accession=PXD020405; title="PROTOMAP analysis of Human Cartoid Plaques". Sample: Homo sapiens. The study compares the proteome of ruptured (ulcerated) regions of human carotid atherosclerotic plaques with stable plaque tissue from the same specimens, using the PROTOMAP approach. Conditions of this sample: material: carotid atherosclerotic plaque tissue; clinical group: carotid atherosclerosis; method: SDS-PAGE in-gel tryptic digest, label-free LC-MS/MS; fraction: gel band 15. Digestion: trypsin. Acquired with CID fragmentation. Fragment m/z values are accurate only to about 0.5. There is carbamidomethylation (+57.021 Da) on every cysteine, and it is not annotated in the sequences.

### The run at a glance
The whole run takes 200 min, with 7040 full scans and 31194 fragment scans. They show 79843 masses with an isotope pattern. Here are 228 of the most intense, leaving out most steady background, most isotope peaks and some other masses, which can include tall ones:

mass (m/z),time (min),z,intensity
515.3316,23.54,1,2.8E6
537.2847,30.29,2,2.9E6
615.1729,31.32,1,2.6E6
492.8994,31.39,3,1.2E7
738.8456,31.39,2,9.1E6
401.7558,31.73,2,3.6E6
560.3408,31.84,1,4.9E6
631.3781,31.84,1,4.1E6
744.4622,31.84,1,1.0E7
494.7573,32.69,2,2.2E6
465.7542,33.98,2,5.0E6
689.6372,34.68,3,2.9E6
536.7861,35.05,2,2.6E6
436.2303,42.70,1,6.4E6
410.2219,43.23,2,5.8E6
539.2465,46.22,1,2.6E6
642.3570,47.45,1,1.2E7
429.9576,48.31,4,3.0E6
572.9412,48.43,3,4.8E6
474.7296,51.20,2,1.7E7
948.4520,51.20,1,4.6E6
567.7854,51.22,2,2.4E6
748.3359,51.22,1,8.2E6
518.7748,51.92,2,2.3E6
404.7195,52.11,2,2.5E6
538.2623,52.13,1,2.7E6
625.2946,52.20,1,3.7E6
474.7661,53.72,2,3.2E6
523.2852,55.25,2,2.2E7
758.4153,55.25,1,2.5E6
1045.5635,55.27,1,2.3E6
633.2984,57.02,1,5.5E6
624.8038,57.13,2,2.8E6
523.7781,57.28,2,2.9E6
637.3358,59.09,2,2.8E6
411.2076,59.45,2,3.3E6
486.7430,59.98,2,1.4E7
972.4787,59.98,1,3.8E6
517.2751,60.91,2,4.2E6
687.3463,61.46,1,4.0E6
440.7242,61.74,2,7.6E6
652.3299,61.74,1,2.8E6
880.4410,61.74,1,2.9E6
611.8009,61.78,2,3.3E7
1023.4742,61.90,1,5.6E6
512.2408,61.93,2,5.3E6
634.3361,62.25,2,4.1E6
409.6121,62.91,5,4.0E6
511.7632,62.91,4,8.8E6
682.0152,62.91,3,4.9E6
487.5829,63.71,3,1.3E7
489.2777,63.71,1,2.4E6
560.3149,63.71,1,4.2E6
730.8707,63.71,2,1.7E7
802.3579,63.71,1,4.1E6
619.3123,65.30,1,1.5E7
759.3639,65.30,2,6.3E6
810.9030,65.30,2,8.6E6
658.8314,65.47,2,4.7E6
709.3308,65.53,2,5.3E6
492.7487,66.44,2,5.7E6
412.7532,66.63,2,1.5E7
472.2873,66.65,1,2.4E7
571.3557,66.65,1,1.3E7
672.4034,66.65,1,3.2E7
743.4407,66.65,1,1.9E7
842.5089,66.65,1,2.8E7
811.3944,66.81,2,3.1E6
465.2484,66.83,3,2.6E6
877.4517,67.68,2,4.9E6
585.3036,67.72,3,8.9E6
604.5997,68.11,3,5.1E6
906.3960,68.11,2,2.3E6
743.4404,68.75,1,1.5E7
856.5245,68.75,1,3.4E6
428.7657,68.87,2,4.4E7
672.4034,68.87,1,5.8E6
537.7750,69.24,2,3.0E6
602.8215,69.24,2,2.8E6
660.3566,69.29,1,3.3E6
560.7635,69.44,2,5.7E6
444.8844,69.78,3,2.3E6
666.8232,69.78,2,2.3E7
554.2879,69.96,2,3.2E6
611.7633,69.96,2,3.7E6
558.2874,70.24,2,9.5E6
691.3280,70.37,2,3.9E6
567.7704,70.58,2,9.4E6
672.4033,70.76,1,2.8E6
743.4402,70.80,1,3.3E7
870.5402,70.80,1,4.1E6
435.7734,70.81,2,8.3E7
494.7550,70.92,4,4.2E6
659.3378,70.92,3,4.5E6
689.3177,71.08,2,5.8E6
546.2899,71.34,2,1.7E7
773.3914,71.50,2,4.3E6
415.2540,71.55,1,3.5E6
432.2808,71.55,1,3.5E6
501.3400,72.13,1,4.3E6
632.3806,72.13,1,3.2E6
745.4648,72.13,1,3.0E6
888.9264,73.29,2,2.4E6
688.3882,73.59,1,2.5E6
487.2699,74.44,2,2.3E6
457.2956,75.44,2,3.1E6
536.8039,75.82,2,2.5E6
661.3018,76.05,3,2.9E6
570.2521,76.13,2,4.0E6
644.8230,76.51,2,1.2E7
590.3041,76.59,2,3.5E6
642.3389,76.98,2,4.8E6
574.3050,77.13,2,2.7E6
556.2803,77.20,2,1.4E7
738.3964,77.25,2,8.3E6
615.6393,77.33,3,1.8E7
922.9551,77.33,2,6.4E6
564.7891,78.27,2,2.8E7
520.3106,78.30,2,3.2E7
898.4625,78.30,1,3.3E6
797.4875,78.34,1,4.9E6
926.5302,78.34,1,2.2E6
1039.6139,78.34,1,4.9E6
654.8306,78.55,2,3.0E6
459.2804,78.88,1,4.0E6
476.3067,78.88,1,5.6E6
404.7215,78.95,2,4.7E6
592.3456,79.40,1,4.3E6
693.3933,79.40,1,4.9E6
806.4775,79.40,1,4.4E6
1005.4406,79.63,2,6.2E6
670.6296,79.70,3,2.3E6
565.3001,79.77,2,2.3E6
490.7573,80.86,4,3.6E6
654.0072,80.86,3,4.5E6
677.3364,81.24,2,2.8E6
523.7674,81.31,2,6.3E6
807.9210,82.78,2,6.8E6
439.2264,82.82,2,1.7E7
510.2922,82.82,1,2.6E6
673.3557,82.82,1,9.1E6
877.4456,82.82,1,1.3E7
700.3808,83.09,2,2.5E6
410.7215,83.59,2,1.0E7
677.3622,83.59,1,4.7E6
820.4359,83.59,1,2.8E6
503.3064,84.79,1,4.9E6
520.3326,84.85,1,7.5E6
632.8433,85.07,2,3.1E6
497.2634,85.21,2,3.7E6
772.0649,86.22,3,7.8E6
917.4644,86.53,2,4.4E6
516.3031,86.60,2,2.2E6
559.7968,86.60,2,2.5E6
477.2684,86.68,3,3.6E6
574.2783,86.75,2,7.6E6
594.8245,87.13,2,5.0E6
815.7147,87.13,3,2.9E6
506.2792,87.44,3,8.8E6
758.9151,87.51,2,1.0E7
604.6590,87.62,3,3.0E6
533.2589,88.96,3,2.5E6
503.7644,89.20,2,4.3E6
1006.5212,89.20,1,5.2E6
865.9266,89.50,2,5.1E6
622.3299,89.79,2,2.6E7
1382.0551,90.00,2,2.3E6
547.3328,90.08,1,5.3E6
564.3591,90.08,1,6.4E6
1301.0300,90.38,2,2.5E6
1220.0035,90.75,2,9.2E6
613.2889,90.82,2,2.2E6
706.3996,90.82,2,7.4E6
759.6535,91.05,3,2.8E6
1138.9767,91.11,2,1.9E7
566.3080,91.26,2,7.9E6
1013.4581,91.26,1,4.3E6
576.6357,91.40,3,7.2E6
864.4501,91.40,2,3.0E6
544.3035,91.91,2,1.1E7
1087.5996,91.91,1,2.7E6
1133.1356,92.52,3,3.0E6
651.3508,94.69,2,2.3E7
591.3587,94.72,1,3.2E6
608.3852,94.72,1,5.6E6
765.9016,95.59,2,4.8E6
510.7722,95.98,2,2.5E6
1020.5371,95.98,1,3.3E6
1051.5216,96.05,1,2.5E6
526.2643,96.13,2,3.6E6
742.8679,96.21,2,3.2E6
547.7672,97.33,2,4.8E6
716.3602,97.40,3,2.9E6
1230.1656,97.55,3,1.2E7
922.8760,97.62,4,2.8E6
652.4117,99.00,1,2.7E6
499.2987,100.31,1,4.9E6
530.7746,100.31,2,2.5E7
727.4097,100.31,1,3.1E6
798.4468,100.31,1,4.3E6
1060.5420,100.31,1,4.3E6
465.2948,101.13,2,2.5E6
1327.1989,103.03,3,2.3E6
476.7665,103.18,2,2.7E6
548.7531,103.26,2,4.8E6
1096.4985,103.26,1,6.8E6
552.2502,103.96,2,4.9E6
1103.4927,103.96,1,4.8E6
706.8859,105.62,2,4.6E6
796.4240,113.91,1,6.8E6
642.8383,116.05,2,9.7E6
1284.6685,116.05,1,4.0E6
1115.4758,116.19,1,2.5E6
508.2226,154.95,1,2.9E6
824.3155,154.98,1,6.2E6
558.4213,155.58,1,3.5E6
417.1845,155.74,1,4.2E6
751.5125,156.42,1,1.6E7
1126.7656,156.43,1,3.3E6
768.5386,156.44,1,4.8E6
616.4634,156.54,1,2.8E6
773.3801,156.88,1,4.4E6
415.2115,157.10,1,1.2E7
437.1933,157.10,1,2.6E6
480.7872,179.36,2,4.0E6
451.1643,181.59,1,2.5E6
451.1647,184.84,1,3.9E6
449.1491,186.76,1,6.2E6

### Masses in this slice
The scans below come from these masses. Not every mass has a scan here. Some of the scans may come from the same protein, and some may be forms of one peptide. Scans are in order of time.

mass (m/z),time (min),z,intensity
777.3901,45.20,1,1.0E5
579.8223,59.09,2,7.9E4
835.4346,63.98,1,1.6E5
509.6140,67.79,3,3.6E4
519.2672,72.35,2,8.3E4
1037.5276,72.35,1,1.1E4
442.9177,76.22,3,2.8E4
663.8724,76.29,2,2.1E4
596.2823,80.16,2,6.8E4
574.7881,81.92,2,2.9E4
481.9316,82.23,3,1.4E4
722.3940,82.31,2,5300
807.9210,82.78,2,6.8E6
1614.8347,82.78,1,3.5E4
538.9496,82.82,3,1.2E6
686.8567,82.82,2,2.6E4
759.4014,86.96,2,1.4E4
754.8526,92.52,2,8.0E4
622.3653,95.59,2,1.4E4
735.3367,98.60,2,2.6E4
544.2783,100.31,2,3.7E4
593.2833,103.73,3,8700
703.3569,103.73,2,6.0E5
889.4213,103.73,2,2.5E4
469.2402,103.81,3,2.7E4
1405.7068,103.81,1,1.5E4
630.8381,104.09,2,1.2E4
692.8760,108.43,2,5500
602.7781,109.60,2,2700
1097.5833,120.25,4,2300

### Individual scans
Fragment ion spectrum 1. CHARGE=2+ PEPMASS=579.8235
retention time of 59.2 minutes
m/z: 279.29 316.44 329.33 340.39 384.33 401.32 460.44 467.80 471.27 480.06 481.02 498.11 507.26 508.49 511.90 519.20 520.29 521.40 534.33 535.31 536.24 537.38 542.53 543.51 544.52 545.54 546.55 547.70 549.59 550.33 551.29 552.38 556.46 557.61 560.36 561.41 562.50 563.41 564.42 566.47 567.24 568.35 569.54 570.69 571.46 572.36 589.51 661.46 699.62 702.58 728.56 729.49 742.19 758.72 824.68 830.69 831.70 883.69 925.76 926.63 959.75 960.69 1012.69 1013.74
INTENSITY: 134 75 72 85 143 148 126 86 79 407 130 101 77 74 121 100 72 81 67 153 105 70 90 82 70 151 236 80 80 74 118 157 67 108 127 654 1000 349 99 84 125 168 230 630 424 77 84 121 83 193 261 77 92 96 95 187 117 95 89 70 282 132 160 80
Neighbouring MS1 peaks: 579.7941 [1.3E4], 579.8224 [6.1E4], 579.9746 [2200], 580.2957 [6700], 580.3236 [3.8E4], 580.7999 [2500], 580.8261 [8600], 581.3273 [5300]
Possible sequences: {"AQEKLELAEK": "99%"}
Annotation: 570.69 (precursor-H2O++) | 959.75 (y8) | 702.58 (y6) | 830.69 (y7) | 1012.69 (b9) | 552.38 (b5-H2O) | 960.69 (y8 isotope) | 460.44 (y4) | 831.70 (y7 isotope) | 883.69 (b8) | 542.53 (a5) | 589.51 (y5) | 699.62 (b6) | 1013.74 (b9 isotope)

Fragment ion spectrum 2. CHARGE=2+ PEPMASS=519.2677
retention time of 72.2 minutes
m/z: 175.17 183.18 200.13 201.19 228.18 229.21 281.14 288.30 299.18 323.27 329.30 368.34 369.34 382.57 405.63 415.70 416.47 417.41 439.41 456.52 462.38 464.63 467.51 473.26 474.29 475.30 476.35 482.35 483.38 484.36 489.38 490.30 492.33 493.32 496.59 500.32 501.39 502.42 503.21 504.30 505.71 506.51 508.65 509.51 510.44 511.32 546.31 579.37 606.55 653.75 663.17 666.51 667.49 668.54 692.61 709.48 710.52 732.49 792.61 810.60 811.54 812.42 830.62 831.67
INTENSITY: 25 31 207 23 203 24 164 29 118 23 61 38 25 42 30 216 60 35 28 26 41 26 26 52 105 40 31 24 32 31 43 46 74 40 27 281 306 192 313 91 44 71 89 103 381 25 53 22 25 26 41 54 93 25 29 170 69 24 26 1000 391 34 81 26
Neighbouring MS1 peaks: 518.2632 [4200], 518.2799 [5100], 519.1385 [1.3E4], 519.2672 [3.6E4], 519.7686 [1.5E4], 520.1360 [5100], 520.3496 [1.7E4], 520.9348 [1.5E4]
Possible sequences: {"NITYEELR": "98%"}
Annotation: 810.60 (y6) | 811.54 (y6 isotope) | 510.44 (precursor-H2O++) | 200.13 (a2) | 228.18 (b2) | 709.48 (y5) | 474.29 (b4-H2O) | 492.33 (b4) | 710.52 (y5 isotope) | 329.30 (b3) | 546.31 (y4) | 288.30 (y2) | 175.17 (y1) | 732.49 (b6-H2O)

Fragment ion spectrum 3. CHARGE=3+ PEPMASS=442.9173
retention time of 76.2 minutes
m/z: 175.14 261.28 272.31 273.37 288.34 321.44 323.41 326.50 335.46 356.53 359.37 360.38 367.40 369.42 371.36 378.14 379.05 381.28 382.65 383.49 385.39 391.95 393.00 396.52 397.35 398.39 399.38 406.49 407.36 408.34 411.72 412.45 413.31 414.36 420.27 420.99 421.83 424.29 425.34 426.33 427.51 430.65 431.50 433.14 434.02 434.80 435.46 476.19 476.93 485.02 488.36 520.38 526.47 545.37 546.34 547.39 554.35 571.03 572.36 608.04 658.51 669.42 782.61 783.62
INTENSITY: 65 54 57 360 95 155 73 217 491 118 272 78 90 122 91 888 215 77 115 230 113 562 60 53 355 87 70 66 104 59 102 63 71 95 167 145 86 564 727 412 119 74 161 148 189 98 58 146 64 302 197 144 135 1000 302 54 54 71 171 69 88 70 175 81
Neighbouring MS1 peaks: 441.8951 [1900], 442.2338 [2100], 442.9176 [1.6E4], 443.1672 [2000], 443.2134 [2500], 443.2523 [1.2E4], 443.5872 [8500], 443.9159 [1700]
Possible sequences: {"KLENSPLGEALR": "99%"}
Annotation: 545.37 (y5) | 378.14 (y7++) | 391.95 (b7++) | 335.46 (b6++) | 273.37 (y5++) | 485.02 (b9++) | 546.34 (y5 isotope) | 359.37 (y3) | 488.36 (y4) | 782.61 (b7) | 572.36 (b5) | 420.27 (b8++) | 520.38 (b10++) | 288.34 (y2) | 371.36 (b3) | 658.51 (y6) | 783.62 (b7 isotope) | 360.38 (y3 isotope) | 669.42 (b6) | 175.14 (y1) | 554.35 (b5-H2O)

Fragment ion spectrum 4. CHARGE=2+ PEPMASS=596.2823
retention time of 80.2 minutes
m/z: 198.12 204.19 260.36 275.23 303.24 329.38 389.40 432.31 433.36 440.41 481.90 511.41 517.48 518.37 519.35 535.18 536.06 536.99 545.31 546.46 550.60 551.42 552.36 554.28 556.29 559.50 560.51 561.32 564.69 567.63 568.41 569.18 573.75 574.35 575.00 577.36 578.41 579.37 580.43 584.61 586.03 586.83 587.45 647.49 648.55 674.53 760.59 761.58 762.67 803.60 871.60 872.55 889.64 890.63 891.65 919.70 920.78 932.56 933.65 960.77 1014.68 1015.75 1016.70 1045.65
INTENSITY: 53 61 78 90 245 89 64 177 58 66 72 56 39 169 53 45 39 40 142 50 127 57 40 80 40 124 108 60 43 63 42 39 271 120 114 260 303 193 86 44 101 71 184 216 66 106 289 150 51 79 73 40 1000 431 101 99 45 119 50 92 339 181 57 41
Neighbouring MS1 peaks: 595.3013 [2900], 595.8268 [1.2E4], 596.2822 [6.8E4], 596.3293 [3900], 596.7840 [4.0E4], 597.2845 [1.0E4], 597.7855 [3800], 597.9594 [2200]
Possible sequences: {"(+42.01)-MEQSRSQQR": "50%"}
Annotation: 889.64 (y7) | 890.63 (y7 isotope) | 303.24 (b2 or y2) | 587.45 (precursor-H2O++) | 518.37 (b4 or y4) | 674.53 (y5) | 275.23 (a2)

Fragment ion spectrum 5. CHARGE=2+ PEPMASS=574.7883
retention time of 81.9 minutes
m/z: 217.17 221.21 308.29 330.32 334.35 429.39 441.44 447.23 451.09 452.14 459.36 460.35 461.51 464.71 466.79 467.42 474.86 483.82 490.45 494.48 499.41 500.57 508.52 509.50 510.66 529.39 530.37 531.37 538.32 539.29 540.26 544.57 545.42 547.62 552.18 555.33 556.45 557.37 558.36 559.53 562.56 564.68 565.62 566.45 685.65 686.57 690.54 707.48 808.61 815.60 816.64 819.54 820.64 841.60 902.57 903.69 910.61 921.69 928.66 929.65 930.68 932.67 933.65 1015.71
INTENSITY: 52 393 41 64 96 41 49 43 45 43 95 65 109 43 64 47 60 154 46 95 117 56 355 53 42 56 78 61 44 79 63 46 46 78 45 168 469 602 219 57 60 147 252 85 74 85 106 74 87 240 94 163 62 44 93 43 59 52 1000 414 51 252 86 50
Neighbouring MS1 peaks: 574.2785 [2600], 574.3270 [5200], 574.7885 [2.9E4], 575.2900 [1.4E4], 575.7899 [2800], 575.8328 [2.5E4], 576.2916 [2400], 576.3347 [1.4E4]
Possible sequences: {"TDLEKDIISD": "99%"}
Annotation: 928.66 (b8) | 929.65 (b8 isotope) | 221.21 (y2) | 508.52 (b9++) | 932.67 (y8) | 815.60 (b7) | 819.54 (y7) | 690.54 (y6) | 334.35 (y3) | 459.36 (b4) | 816.64 (b7 isotope) | 933.65 (y8 isotope) | 330.32 (b3) | 820.64 (y7 isotope) | 562.56 (y5) | 910.61 (b8-H2O) | 217.17 (b2) | 1015.71 (b9) | 441.44 (b4-H2O) | 429.39 (y4-H2O)

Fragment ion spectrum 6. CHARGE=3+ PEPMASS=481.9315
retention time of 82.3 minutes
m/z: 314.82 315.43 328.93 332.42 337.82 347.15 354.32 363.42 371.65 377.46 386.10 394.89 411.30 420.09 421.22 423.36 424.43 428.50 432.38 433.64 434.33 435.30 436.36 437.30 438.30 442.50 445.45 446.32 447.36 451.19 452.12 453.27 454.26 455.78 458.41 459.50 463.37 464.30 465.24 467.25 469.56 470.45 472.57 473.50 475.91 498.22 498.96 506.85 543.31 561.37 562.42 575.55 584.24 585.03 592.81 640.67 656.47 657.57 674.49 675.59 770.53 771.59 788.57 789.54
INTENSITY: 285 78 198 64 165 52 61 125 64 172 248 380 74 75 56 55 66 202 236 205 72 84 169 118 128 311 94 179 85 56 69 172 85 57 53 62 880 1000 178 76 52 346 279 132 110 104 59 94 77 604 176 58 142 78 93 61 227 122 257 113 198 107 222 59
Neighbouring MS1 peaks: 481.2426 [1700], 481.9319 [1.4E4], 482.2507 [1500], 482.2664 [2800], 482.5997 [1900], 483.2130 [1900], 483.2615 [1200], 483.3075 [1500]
Possible sequences: {"AERDALNIETAIK": "99%"}
Annotation: 561.37 (y5) | 394.89 (y7++) | 442.50 (b8++) | 674.49 (y6) | 386.10 (b7++ or y7-H2O++) | 432.38 (y4) | 656.47 (b6) | 788.57 (y7) | 770.53 (b7) | 328.93 (b6++ or y6-H2O++) | 562.42 (y5 isotope) | 337.82 (y6++) | 657.57 (b6 isotope) | 675.59 (y6 isotope) | 771.59 (b7 isotope) | 506.85 (b9++) | 592.81 (b11++) | 543.31 (b5) | 789.54 (y7 isotope)

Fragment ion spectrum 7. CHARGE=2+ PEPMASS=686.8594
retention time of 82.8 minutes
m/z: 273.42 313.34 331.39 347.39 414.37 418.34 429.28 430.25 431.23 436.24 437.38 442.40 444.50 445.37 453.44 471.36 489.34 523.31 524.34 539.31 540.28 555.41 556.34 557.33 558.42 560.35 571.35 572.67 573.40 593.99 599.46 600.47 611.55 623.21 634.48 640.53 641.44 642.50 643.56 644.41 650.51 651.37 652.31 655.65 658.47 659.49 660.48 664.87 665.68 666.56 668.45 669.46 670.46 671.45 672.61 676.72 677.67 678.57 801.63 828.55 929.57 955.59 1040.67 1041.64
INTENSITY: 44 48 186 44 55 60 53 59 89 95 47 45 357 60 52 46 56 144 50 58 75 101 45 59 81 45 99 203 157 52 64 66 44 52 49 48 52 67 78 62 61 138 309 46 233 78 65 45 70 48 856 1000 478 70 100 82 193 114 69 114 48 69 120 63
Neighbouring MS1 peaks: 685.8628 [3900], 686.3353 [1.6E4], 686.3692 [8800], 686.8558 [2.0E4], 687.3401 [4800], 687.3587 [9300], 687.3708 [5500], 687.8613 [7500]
Possible sequences: {"DLSQQAQLAAAEK": "65%"}
Annotation: 444.50 (b4) | 572.67 (b5) | 1040.67 (y10-NH3) | 555.41 (b5-NH3) | 643.56 (b6) | 955.59 (b9) | 801.63 (y8) | 1041.64 (y10-NH3 isotope) | 418.34 (y4) | 445.37 (b4 isotope) | 489.34 (y5) | 556.34 (b5-NH3 isotope) | 347.39 (y3)

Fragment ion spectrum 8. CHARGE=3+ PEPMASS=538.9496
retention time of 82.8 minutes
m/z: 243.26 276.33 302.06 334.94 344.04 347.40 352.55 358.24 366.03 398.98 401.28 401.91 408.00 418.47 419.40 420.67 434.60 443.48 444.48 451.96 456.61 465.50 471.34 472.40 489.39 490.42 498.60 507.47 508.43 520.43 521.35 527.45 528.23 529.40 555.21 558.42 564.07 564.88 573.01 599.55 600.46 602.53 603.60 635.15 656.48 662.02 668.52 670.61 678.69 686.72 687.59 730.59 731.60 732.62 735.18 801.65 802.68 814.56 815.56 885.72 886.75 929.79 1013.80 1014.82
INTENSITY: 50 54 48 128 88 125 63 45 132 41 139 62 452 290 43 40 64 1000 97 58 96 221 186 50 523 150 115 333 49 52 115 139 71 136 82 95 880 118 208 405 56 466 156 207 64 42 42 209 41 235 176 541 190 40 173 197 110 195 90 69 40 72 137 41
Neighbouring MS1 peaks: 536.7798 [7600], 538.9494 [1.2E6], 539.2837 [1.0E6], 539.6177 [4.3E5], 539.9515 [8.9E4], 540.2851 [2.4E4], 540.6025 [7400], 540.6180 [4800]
Possible sequences: {"IEDLSQQAQLAAAEK": "99%"}
Annotation: 443.48 (b8++) | 564.07 (b10++) | 730.59 (y7) | 489.39 (y5) | 602.53 (y6) | 408.00 (b7++) | 599.55 (b11++) | 507.47 (b9++) | 418.47 (y4) | 465.50 (y9++) | 670.61 (b13++) | 573.01 (y11++) | 635.15 (b12++) | 801.65 (y8) | 814.56 (b7) | 731.60 (y7 isotope) | 471.34 (b4) | 735.18 (b14++) | 603.60 (y6 isotope) | 490.42 (y5 isotope) | 401.28 (y8++ or y4-NH3) | 1013.80 (b9) | 529.40 (y10++) | 366.03 (y7++) | 347.40 (y3) | 498.60 (b9-H2O++) | 802.68 (y8 isotope) | 456.61 (y9-H2O++) | 558.42 (b5) | 815.56 (b7 isotope) | 929.79 (y9) | 885.72 (b8) | 276.33 (y2) | 520.43 (y10-H2O++) | 243.26 (b2) | 358.24 (b3) | 419.40 (y4 isotope) | 668.52 (b6-H2O) | 1014.82 (b9 isotope) | 398.98 (b7-H2O++) | 886.75 (b8 isotope)

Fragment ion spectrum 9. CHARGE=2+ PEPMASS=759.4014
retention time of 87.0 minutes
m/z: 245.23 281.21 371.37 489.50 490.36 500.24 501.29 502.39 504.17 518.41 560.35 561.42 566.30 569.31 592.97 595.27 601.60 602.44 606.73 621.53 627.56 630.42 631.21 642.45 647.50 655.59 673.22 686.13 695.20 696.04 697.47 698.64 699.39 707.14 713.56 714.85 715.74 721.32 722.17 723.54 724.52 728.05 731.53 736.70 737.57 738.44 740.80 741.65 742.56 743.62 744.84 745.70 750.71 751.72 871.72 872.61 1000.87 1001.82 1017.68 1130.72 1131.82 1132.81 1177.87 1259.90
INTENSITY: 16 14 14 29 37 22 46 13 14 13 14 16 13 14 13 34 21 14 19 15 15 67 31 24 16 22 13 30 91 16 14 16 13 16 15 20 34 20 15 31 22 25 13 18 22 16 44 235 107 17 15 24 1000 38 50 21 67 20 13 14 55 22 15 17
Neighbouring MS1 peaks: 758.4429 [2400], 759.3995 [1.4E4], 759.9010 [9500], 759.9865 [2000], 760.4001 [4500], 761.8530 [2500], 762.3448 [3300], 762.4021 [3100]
Possible sequences: {"EEKMELQEIQLK": "50%", "EEKMEIQEIQLK": "50%"}
Annotation, taking the likeliest candidate: 750.71 (precursor-H2O++) | 741.65 (y6-NH3) | 695.20 (y11++) | 1000.87 (y8) | 1131.82 (y9) | 871.72 (y7) | 490.36 (a4) | 500.24 (b4-H2O) | 1132.81 (y9 isotope) | 872.61 (y7 isotope) | 1001.82 (y8 isotope)

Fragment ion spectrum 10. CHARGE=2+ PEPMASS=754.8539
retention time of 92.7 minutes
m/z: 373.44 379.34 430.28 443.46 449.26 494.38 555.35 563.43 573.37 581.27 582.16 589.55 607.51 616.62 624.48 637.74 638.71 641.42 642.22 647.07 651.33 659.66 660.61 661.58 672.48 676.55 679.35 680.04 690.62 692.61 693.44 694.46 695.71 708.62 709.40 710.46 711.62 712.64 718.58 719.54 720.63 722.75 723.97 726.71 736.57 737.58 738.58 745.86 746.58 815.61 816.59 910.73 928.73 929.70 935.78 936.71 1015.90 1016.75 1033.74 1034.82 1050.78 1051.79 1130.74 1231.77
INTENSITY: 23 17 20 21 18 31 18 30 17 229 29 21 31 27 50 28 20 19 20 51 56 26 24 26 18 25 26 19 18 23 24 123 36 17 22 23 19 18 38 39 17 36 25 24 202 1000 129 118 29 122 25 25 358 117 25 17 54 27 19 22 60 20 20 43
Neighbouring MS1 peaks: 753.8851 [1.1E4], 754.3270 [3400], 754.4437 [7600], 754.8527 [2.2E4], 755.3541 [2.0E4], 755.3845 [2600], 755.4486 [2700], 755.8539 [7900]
Relative to scan 5, this peptide measures about 360.13 Da heavier. The peaks in common include scan 5's b7 and b8. Moved by the same mass: that scan's y2 to 581.27 (y6 here), y3 to 694.46 (y7 here), y6 to 1050.78 (y10 here).
Possible sequences: {"TDLEKDIISDTSGD": "99%"}
Annotation: 928.73 (b8) | 581.27 (y6) | 694.46 (y7) | 815.61 (b7) | 745.86 (precursor-H2O++) | 929.70 (b8 isotope) | 1050.78 (y10) | 647.07 (y12++) | 1231.77 (b11) | 494.38 (y5) | 563.43 (y6-H2O) | 582.16 (y6 isotope) | 676.55 (y7-H2O) | 816.59 (b7 isotope) | 910.73 (b8-H2O) | 1130.74 (b10) | 1051.79 (y10 isotope) | 379.34 (y4)

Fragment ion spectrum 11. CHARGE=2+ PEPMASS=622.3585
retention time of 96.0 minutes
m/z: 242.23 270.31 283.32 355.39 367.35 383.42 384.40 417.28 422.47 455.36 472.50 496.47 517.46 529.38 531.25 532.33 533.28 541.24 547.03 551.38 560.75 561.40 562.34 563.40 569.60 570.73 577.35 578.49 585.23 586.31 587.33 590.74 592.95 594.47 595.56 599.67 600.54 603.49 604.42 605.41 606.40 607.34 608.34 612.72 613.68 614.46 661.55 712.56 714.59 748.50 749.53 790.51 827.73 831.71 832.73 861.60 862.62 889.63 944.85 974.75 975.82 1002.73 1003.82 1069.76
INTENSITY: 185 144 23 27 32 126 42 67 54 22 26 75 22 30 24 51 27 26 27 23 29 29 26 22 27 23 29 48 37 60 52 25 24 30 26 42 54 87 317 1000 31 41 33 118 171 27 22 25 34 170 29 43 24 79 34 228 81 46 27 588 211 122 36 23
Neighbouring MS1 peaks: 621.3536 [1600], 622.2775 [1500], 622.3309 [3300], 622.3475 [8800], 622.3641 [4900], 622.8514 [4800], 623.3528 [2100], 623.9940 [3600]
Possible sequences: {"LRILSEDIER": "90%"}
Annotation: 974.75 (y8) | 861.60 (y7) | 975.82 (y8 isotope) | 242.23 (a2) | 613.68 (precursor-H2O++) | 748.50 (y6) | 270.31 (b2) | 383.42 (b3) | 862.62 (y7 isotope) | 496.47 (b4) | 417.28 (y3) | 532.33 (y4) | 384.40 (b3 isotope) | 749.53 (y6 isotope) | 355.39 (a3) | 712.56 (b6) | 1069.76 (b9)

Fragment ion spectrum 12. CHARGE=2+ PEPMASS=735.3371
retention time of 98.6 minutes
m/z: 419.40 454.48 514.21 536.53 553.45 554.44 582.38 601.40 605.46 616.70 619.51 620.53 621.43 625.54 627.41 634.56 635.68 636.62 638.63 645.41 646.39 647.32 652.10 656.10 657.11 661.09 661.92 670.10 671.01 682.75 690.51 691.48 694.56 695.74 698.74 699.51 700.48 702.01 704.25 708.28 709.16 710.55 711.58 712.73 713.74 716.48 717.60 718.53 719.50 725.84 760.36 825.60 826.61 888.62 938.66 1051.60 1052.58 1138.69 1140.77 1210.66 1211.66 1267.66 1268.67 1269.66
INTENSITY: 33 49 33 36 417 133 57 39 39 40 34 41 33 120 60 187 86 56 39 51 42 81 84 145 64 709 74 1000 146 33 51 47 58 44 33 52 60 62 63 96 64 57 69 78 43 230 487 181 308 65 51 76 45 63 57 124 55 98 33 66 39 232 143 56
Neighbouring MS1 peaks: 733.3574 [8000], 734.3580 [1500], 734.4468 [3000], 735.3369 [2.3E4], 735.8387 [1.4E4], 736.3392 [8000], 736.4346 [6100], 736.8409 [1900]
Possible sequences: {"GTEDELDKYSEAL": "99%"}
Annotation: 670.10 (b12++) | 661.09 (b12-H2O++) | 1267.66 (b11) | 634.56 (b11++) | 1268.67 (b11 isotope) | 1051.60 (b9) | 1138.69 (b10) | 825.60 (y7) | 888.62 (b8) | 627.41 (b6-H2O) | 710.55 (y6) | 582.38 (y5) | 938.66 (y8) | 1052.58 (b9 isotope) | 760.36 (b7) | 645.41 (b6) | 826.61 (y7 isotope) | 419.40 (y4) | 514.21 (b5-H2O)

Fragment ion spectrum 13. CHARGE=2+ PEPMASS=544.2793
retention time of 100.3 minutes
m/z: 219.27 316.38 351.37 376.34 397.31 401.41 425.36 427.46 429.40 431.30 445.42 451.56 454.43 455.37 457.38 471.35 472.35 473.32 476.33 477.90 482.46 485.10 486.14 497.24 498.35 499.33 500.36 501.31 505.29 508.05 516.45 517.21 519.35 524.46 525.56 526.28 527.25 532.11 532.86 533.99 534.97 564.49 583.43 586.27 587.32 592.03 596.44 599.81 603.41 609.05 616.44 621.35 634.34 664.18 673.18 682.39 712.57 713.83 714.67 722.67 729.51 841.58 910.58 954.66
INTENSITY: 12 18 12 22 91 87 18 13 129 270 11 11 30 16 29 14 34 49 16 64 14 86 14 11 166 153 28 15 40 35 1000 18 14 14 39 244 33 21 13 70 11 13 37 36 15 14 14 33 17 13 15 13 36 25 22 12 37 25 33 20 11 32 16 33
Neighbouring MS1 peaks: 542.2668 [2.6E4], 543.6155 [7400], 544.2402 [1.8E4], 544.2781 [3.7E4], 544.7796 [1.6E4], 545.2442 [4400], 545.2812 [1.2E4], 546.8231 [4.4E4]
Possible sequences: {"IQLVEEELD": "65%"}
Annotation: 505.29 (y4) | 583.43 (b5) | 712.57 (b6) | 634.34 (y5) | 954.66 (b8) | 841.58 (b7) | 454.43 (b4) | 376.34 (y3)

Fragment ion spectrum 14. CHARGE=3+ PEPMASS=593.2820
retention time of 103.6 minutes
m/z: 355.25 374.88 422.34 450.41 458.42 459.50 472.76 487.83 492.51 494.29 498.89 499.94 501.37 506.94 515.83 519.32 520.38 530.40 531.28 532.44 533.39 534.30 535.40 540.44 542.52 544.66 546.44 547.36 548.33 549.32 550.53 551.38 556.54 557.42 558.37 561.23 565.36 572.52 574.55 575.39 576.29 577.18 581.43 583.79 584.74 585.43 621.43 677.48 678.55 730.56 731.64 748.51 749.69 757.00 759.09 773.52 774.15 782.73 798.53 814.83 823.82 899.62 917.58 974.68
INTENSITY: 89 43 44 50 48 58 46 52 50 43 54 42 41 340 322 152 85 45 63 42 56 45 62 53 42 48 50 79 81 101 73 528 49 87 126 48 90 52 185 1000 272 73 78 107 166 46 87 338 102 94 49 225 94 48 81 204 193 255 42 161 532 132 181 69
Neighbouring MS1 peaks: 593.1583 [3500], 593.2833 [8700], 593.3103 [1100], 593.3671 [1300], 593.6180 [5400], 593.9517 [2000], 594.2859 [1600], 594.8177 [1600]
Possible sequences: {"TIDDLEETLASAKEEN": "99%"}
Annotation: 823.82 (b15++) | 551.38 (b10++) | 506.94 (b9-H2O++) | 677.48 (y6) | 515.83 (b9++) | 782.73 (y14++) | 748.51 (y7) | 773.52 (y14-H2O++) | 917.58 (b8) | 519.32 (y4) | 558.37 (b5) | 678.55 (y6 isotope) | 730.56 (y7-H2O) | 749.69 (y7 isotope) | 621.43 (b12-H2O++) | 759.09 (b14++) | 459.50 (b8++) | 540.44 (b5-H2O) | 546.44 (y10++) | 731.64 (y7-H2O isotope) | 798.53 (b7-H2O) | 501.37 (y4-H2O)

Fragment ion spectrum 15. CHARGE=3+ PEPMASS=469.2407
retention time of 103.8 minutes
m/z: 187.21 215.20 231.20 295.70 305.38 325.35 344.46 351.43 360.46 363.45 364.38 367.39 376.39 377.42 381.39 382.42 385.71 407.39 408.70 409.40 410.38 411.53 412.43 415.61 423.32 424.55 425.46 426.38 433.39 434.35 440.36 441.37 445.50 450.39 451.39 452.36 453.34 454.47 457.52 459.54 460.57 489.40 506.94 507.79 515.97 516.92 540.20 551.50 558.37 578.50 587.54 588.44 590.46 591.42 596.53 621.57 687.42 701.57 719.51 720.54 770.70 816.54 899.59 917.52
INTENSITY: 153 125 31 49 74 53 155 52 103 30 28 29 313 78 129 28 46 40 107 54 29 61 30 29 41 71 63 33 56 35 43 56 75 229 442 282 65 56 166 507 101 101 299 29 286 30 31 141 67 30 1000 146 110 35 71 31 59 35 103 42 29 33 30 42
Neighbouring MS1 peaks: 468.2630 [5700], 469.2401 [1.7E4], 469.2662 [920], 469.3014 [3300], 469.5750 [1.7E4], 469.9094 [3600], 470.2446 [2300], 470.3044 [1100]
Compared with scan 14, the neutral mass is about 372.12 Da lighter. Recurring here: that scan's b5, b8, b8++, b9++ and b10++. Shifted by that mass, divided by the ion's charge: that scan's y6 to 305.38 (y3 here), y7 to 376.39 (y4 here), y10++ to 360.46 (y7++ here), y14++ to 596.53 (y11++ here).
Possible sequences: {"TIDDLEETLASAK": "99%"}
Annotation: 587.54 (y11-H2O++) | 459.54 (b8++) | 376.39 (y4) | 506.94 (b9-H2O++) | 515.97 (b9++) | 450.39 (b8-H2O++) | 344.46 (b6++) | 187.21 (a2) | 551.50 (b10++) | 215.20 (b2) | 590.46 (y6) | 408.70 (b7++) | 360.46 (y7++) | 719.51 (y7) | 489.40 (y5) | 377.42 (y4 isotope) | 305.38 (y3) | 596.53 (y11++) | 558.37 (b5) | 687.42 (b6) | 917.52 (b8) | 720.54 (y7 isotope) | 591.42 (y6 isotope) | 816.54 (b7)

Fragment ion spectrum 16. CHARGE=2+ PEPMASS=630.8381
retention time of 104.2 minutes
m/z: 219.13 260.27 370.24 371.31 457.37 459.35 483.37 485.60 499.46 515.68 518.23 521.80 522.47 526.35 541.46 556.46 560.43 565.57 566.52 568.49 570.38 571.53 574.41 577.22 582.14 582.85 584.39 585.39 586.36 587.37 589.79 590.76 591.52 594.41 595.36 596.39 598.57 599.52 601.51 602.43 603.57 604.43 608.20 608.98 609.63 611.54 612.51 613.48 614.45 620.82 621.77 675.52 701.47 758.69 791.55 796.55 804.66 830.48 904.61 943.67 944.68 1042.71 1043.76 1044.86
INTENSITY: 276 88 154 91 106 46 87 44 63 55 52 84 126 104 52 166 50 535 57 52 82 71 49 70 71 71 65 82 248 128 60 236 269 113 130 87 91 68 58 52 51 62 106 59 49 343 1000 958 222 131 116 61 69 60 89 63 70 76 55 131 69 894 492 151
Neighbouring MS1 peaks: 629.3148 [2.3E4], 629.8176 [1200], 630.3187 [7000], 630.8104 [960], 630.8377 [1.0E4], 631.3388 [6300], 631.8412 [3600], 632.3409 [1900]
Possible sequences: {"SKQLEDELVSL": "99%"}
Annotation: 1042.71 (b9) | 565.57 (b10++) | 1043.76 (b9 isotope) | 219.13 (y2) | 586.36 (b5) | 943.67 (b8) | 587.37 (b5 isotope) | 457.37 (b4) | 830.48 (b7) | 804.66 (y7) | 944.68 (b8 isotope) | 701.47 (b6) | 675.52 (y6) | 568.49 (b5-H2O) | 560.43 (y5)

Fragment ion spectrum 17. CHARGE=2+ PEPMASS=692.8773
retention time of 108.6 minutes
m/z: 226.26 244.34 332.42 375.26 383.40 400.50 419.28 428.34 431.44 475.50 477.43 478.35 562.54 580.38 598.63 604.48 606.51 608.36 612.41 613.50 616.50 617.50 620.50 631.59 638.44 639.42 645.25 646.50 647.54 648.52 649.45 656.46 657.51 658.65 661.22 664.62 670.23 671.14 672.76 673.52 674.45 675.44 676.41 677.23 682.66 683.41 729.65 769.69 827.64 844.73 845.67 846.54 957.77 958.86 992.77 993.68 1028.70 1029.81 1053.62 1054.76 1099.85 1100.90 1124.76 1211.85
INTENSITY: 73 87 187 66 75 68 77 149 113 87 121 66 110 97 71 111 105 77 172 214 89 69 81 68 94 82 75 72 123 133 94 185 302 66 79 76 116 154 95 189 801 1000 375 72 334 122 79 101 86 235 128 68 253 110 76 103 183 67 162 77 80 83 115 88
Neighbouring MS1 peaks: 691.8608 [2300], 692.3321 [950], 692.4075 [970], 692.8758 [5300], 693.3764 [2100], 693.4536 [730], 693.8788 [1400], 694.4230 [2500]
Possible sequences: {"DGIAALDLNAVANK": "99%"}
Annotation: 957.77 (y9) | 844.73 (y8) | 332.42 (y3) | 656.46 (b7) | 1028.70 (y10) | 1053.62 (b11) | 428.34 (b5) | 845.67 (y8 isotope) | 1124.76 (b12) | 431.44 (y4) | 958.86 (y9 isotope) | 769.69 (b8) | 638.44 (b7-H2O) | 616.50 (y6) | 244.34 (y2-NH3) | 1099.85 (y11) | 729.65 (y7) | 1054.76 (b11 isotope) | 400.50 (a5) | 1029.81 (y10 isotope)

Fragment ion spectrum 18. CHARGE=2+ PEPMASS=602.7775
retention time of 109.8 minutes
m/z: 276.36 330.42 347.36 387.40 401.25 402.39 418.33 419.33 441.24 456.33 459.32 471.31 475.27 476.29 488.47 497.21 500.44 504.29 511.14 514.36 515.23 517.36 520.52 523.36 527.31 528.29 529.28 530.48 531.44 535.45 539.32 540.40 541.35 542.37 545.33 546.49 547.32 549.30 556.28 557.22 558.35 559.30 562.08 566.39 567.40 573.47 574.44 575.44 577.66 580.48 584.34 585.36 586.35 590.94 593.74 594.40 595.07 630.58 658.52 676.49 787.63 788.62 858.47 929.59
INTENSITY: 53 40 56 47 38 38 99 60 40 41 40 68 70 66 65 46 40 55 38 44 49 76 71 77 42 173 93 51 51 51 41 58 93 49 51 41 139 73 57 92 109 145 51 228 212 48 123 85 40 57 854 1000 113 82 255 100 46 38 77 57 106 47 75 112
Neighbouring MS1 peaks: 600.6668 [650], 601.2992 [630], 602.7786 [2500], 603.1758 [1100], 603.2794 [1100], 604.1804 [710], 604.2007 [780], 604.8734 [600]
Possible sequences: {"VNWEEEAASGL": "55%"}
Annotation: 593.74 (precursor-H2O++) | 547.32 (y6) | 929.59 (b8) | 787.63 (b6 or y8-H2O) | 418.33 (y5) | 858.47 (b7) | 676.49 (y7) | 347.36 (y4) | 276.36 (y3)

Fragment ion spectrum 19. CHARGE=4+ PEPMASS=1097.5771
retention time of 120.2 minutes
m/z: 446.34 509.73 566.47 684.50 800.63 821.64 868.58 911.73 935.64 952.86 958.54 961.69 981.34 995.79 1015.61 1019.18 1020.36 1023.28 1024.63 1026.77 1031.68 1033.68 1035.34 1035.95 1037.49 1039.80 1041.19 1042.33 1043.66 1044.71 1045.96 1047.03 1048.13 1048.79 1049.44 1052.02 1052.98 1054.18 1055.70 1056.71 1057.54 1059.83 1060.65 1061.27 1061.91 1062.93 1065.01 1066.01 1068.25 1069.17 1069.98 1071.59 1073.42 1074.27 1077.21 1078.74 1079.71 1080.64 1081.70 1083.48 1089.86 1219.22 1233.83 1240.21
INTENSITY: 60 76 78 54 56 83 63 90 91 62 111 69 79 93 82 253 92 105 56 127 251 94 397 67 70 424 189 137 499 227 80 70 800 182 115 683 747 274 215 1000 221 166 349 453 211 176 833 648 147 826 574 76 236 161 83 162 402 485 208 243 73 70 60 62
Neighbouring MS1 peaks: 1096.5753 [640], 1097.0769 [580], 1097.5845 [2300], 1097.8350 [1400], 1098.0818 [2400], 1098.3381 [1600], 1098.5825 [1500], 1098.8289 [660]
Possible sequences: no reliable match

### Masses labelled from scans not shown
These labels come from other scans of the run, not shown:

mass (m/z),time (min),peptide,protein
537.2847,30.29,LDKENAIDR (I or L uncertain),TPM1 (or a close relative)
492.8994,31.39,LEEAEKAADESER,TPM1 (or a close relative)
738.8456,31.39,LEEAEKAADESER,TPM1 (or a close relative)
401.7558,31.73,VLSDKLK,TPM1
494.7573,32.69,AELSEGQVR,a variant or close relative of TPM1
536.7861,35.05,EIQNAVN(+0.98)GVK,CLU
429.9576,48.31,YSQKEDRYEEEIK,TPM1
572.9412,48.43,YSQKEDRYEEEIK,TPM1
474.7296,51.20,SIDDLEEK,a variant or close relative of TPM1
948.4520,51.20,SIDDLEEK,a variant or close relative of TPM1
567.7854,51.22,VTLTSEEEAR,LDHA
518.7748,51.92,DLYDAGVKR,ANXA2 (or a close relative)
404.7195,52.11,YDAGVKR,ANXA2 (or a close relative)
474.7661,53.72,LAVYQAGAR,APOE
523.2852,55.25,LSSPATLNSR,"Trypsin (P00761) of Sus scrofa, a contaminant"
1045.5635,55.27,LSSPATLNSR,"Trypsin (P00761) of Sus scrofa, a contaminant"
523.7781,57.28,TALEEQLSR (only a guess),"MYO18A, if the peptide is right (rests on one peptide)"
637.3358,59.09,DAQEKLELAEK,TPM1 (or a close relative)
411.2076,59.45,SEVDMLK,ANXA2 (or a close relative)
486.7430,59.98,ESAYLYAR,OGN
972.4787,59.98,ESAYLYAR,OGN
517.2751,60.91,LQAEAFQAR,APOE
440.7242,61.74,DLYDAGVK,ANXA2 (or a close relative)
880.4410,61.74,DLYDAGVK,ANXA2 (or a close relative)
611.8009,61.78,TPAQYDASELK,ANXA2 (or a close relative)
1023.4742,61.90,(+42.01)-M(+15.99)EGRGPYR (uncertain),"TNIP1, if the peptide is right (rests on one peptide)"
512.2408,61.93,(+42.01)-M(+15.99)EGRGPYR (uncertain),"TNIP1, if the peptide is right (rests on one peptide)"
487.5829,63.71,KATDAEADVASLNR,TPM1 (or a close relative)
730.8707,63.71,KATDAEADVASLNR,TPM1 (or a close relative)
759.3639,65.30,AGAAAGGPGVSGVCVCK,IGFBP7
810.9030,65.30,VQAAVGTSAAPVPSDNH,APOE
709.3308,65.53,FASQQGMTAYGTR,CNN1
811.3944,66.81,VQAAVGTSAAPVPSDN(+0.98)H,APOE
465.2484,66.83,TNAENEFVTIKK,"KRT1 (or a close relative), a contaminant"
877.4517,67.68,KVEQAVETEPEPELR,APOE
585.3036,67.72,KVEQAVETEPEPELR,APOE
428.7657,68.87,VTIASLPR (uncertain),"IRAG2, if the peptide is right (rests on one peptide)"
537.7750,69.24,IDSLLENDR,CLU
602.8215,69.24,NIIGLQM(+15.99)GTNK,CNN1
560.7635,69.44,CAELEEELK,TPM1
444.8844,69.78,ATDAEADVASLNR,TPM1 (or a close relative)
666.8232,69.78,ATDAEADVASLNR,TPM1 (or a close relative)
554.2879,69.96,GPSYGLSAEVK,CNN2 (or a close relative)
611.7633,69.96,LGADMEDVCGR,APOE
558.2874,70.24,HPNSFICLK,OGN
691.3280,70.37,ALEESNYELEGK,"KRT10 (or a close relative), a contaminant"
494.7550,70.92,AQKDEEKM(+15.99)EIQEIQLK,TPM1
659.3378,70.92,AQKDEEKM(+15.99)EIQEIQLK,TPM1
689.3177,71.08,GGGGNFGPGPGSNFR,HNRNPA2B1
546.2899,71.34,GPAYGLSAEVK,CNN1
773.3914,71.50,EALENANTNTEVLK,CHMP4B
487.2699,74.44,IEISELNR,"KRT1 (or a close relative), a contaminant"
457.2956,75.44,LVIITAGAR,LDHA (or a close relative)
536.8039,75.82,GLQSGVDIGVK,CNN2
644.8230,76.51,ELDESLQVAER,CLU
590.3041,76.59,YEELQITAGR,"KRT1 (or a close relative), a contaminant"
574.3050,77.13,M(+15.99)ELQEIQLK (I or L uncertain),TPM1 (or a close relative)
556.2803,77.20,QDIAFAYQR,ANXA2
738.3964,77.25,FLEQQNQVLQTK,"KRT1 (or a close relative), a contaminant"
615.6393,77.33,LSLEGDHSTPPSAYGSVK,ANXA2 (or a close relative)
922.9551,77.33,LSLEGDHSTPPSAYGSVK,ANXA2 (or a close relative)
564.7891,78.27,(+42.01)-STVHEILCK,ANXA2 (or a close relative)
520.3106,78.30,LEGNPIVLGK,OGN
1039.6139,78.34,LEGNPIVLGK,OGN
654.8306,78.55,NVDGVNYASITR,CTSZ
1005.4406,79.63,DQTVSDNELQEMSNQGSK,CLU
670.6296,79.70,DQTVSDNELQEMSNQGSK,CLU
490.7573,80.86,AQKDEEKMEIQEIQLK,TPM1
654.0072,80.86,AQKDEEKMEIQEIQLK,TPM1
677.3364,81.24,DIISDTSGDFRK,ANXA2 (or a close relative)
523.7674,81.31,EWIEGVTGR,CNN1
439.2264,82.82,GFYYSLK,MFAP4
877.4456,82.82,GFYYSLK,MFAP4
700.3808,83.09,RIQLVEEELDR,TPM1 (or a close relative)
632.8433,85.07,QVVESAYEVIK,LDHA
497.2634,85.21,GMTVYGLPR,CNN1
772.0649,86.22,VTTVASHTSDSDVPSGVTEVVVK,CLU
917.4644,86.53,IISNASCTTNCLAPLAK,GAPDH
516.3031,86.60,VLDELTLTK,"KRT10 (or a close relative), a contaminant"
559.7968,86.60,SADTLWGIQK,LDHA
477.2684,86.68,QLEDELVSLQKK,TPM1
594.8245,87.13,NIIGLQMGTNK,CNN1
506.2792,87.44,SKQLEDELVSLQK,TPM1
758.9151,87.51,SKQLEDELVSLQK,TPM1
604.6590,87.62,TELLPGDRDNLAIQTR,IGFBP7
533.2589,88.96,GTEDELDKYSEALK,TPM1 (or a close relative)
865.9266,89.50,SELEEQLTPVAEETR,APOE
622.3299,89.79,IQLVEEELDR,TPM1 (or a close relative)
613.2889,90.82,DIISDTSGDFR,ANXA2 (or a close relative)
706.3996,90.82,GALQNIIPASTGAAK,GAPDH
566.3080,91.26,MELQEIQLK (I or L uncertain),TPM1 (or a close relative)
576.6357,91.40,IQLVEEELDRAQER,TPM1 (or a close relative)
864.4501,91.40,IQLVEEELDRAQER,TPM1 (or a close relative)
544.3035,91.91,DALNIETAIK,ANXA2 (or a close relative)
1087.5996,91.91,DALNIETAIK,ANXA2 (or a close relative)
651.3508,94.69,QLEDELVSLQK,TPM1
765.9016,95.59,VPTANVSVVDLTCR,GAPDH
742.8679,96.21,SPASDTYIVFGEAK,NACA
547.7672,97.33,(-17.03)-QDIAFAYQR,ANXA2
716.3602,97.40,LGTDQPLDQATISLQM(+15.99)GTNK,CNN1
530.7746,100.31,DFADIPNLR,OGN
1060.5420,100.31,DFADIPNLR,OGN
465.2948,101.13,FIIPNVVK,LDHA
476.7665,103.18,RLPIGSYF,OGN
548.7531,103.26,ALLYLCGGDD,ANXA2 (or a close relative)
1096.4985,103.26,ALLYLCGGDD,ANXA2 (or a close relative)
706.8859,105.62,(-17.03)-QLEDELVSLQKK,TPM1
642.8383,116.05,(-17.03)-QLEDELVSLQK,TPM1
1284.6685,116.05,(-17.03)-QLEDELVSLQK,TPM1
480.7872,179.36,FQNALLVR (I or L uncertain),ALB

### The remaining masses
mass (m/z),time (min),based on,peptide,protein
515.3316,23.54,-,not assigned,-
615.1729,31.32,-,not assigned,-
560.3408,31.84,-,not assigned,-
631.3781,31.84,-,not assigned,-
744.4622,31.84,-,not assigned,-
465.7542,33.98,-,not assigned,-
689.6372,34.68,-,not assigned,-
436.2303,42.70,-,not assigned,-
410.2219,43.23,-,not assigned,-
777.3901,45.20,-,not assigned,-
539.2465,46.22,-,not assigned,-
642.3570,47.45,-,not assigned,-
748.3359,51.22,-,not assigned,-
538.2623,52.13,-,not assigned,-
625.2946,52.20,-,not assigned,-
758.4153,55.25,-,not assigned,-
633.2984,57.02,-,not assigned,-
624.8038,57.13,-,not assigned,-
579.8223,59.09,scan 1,AQEKLELAEK,TPM1 (or a close relative)
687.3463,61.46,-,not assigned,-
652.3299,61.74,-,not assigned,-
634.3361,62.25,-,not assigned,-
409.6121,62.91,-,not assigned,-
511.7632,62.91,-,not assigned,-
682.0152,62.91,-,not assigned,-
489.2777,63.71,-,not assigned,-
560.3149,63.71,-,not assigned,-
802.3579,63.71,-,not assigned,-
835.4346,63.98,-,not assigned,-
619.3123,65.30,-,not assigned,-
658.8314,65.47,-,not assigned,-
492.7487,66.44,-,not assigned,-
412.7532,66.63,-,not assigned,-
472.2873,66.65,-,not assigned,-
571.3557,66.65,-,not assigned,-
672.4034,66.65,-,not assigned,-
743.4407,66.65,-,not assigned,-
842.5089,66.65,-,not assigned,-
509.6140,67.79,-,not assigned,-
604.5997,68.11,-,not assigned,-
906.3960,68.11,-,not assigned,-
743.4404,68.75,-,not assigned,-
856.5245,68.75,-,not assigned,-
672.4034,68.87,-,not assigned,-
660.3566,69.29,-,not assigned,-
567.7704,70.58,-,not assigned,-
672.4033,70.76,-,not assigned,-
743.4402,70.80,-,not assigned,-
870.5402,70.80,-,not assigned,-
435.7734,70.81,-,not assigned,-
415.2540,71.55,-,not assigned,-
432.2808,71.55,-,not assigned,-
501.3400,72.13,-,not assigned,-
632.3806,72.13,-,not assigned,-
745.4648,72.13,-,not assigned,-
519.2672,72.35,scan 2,NITYEELR,OCIAD1
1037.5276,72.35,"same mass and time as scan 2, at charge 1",NITYEELR,OCIAD1
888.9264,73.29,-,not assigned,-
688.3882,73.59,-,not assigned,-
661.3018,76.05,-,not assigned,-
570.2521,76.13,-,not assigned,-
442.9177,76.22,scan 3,KLENSPLGEALR,OCIAD1
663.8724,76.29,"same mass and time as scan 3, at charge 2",KLENSPLGEALR,OCIAD1
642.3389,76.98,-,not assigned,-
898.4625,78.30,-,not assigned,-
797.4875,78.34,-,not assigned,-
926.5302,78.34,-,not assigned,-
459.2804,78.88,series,"probably an ethoxylated polymer, one of a series with steps of C2H4O",-
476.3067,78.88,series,"probably an ethoxylated polymer, one of a series with steps of C2H4O",-
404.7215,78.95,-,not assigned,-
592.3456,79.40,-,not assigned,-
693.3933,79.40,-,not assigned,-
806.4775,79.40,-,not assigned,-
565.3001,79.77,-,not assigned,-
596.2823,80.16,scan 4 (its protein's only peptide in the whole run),(+42.01)-MEQSRSQQR (only a guess),"CLCN1, if the peptide is right (rests on one peptide)"
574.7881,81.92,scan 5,TDLEKDIISD,ANXA2 (or a close relative)
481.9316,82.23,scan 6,AERDALNIETAIK,ANXA2 (or a close relative)
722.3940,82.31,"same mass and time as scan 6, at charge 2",AERDALNIETAIK,ANXA2 (or a close relative)
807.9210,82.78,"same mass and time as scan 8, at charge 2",IEDLSQQAQLAAAEK,NACA
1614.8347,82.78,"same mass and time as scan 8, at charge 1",IEDLSQQAQLAAAEK,NACA
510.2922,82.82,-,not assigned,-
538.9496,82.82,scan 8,IEDLSQQAQLAAAEK,NACA
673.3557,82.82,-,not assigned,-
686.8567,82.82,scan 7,DLSQQAQLAAAEK (uncertain),"NACA (or a close relative), if the peptide is right"
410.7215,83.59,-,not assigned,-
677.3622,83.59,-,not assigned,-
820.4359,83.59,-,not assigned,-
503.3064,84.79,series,"probably an ethoxylated polymer, one of a series with steps of C2H4O",-
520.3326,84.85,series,"probably an ethoxylated polymer, one of a series with steps of C2H4O",-
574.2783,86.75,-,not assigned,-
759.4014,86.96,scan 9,EEKMELQEIQLK (I or L uncertain),TPM1 (or a close relative)
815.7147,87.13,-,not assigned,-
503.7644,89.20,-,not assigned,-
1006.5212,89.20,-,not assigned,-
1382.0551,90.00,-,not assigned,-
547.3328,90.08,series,"probably an ethoxylated polymer, one of a series with steps of C2H4O",-
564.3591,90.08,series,"probably an ethoxylated polymer, one of a series with steps of C2H4O",-
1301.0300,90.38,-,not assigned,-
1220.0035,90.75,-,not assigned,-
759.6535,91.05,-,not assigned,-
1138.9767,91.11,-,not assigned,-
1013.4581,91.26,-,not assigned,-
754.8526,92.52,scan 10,TDLEKDIISDTSGD,ANXA2 (or a close relative)
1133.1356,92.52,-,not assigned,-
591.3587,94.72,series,"probably an ethoxylated polymer, one of a series with steps of C2H4O",-
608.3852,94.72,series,"probably an ethoxylated polymer, one of a series with steps of C2H4O",-
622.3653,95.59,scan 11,LRILSEDIER,KIF15
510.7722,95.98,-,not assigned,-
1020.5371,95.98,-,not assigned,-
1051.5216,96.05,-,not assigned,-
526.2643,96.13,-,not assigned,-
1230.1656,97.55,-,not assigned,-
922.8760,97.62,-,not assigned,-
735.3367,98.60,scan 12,GTEDELDKYSEAL,TPM1 (or a close relative)
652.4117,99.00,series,"probably an ethoxylated polymer, one of a series with steps of C2H4O",-
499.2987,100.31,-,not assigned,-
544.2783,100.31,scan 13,IQLVEEELD (uncertain),"TPM1 (or a close relative), if the peptide is right"
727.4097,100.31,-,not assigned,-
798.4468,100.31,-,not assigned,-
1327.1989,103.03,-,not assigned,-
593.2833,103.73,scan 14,TIDDLEETLASAKEEN,TPM2 (or a close relative)
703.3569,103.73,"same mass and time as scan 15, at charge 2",TIDDLEETLASAK,TPM2 (or a close relative)
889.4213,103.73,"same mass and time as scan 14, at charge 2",TIDDLEETLASAKEEN,TPM2 (or a close relative)
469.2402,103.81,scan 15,TIDDLEETLASAK,TPM2 (or a close relative)
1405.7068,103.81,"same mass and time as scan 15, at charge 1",TIDDLEETLASAK,TPM2 (or a close relative)
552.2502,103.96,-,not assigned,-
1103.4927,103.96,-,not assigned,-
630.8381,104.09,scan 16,SKQLEDELVSL,TPM1
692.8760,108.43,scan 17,DGIAALDLNAVANK,APOB
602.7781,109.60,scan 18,VNWEEEAASGL (uncertain),"APOB, if the peptide is right"
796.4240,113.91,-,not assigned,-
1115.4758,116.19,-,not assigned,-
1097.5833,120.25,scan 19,not assigned,-
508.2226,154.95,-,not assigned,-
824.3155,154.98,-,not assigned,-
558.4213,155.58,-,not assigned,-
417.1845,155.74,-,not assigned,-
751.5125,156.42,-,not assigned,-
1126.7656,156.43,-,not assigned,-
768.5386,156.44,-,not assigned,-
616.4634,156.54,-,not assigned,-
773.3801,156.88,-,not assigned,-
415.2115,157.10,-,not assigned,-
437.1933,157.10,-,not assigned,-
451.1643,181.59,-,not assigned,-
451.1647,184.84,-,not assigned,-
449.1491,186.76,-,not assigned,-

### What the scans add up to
- Scans 1, 9, 12 and 16: 4 peptides of Tropomyosin alpha-1 chain (TPM1, P09493). These scans cover residues 36-46, 52-64, 67-76 and 138-149 of its 284 residues. 3 of the peptides could also come from a close relative. Scan 13 may belong here too.
- Scans 2 and 3: 2 peptides of OCIA domain-containing protein 1 (OCIAD1, Q9NX40). These scans cover residues 104-115 and 196-203 of its 245 residues.
- Scans 5, 6 and 10: 3 peptides of Annexin A2 (ANXA2, P07355). These scans cover residues 35-47 and 153-166 of its 339 residues. Each could also come from a close relative.
- Scans 14 and 15: 2 peptides of Isoform 2 of Tropomyosin beta chain (TPM2, P07951-2). These scans cover residues 252-267 of its 284 residues. Each could also come from a close relative.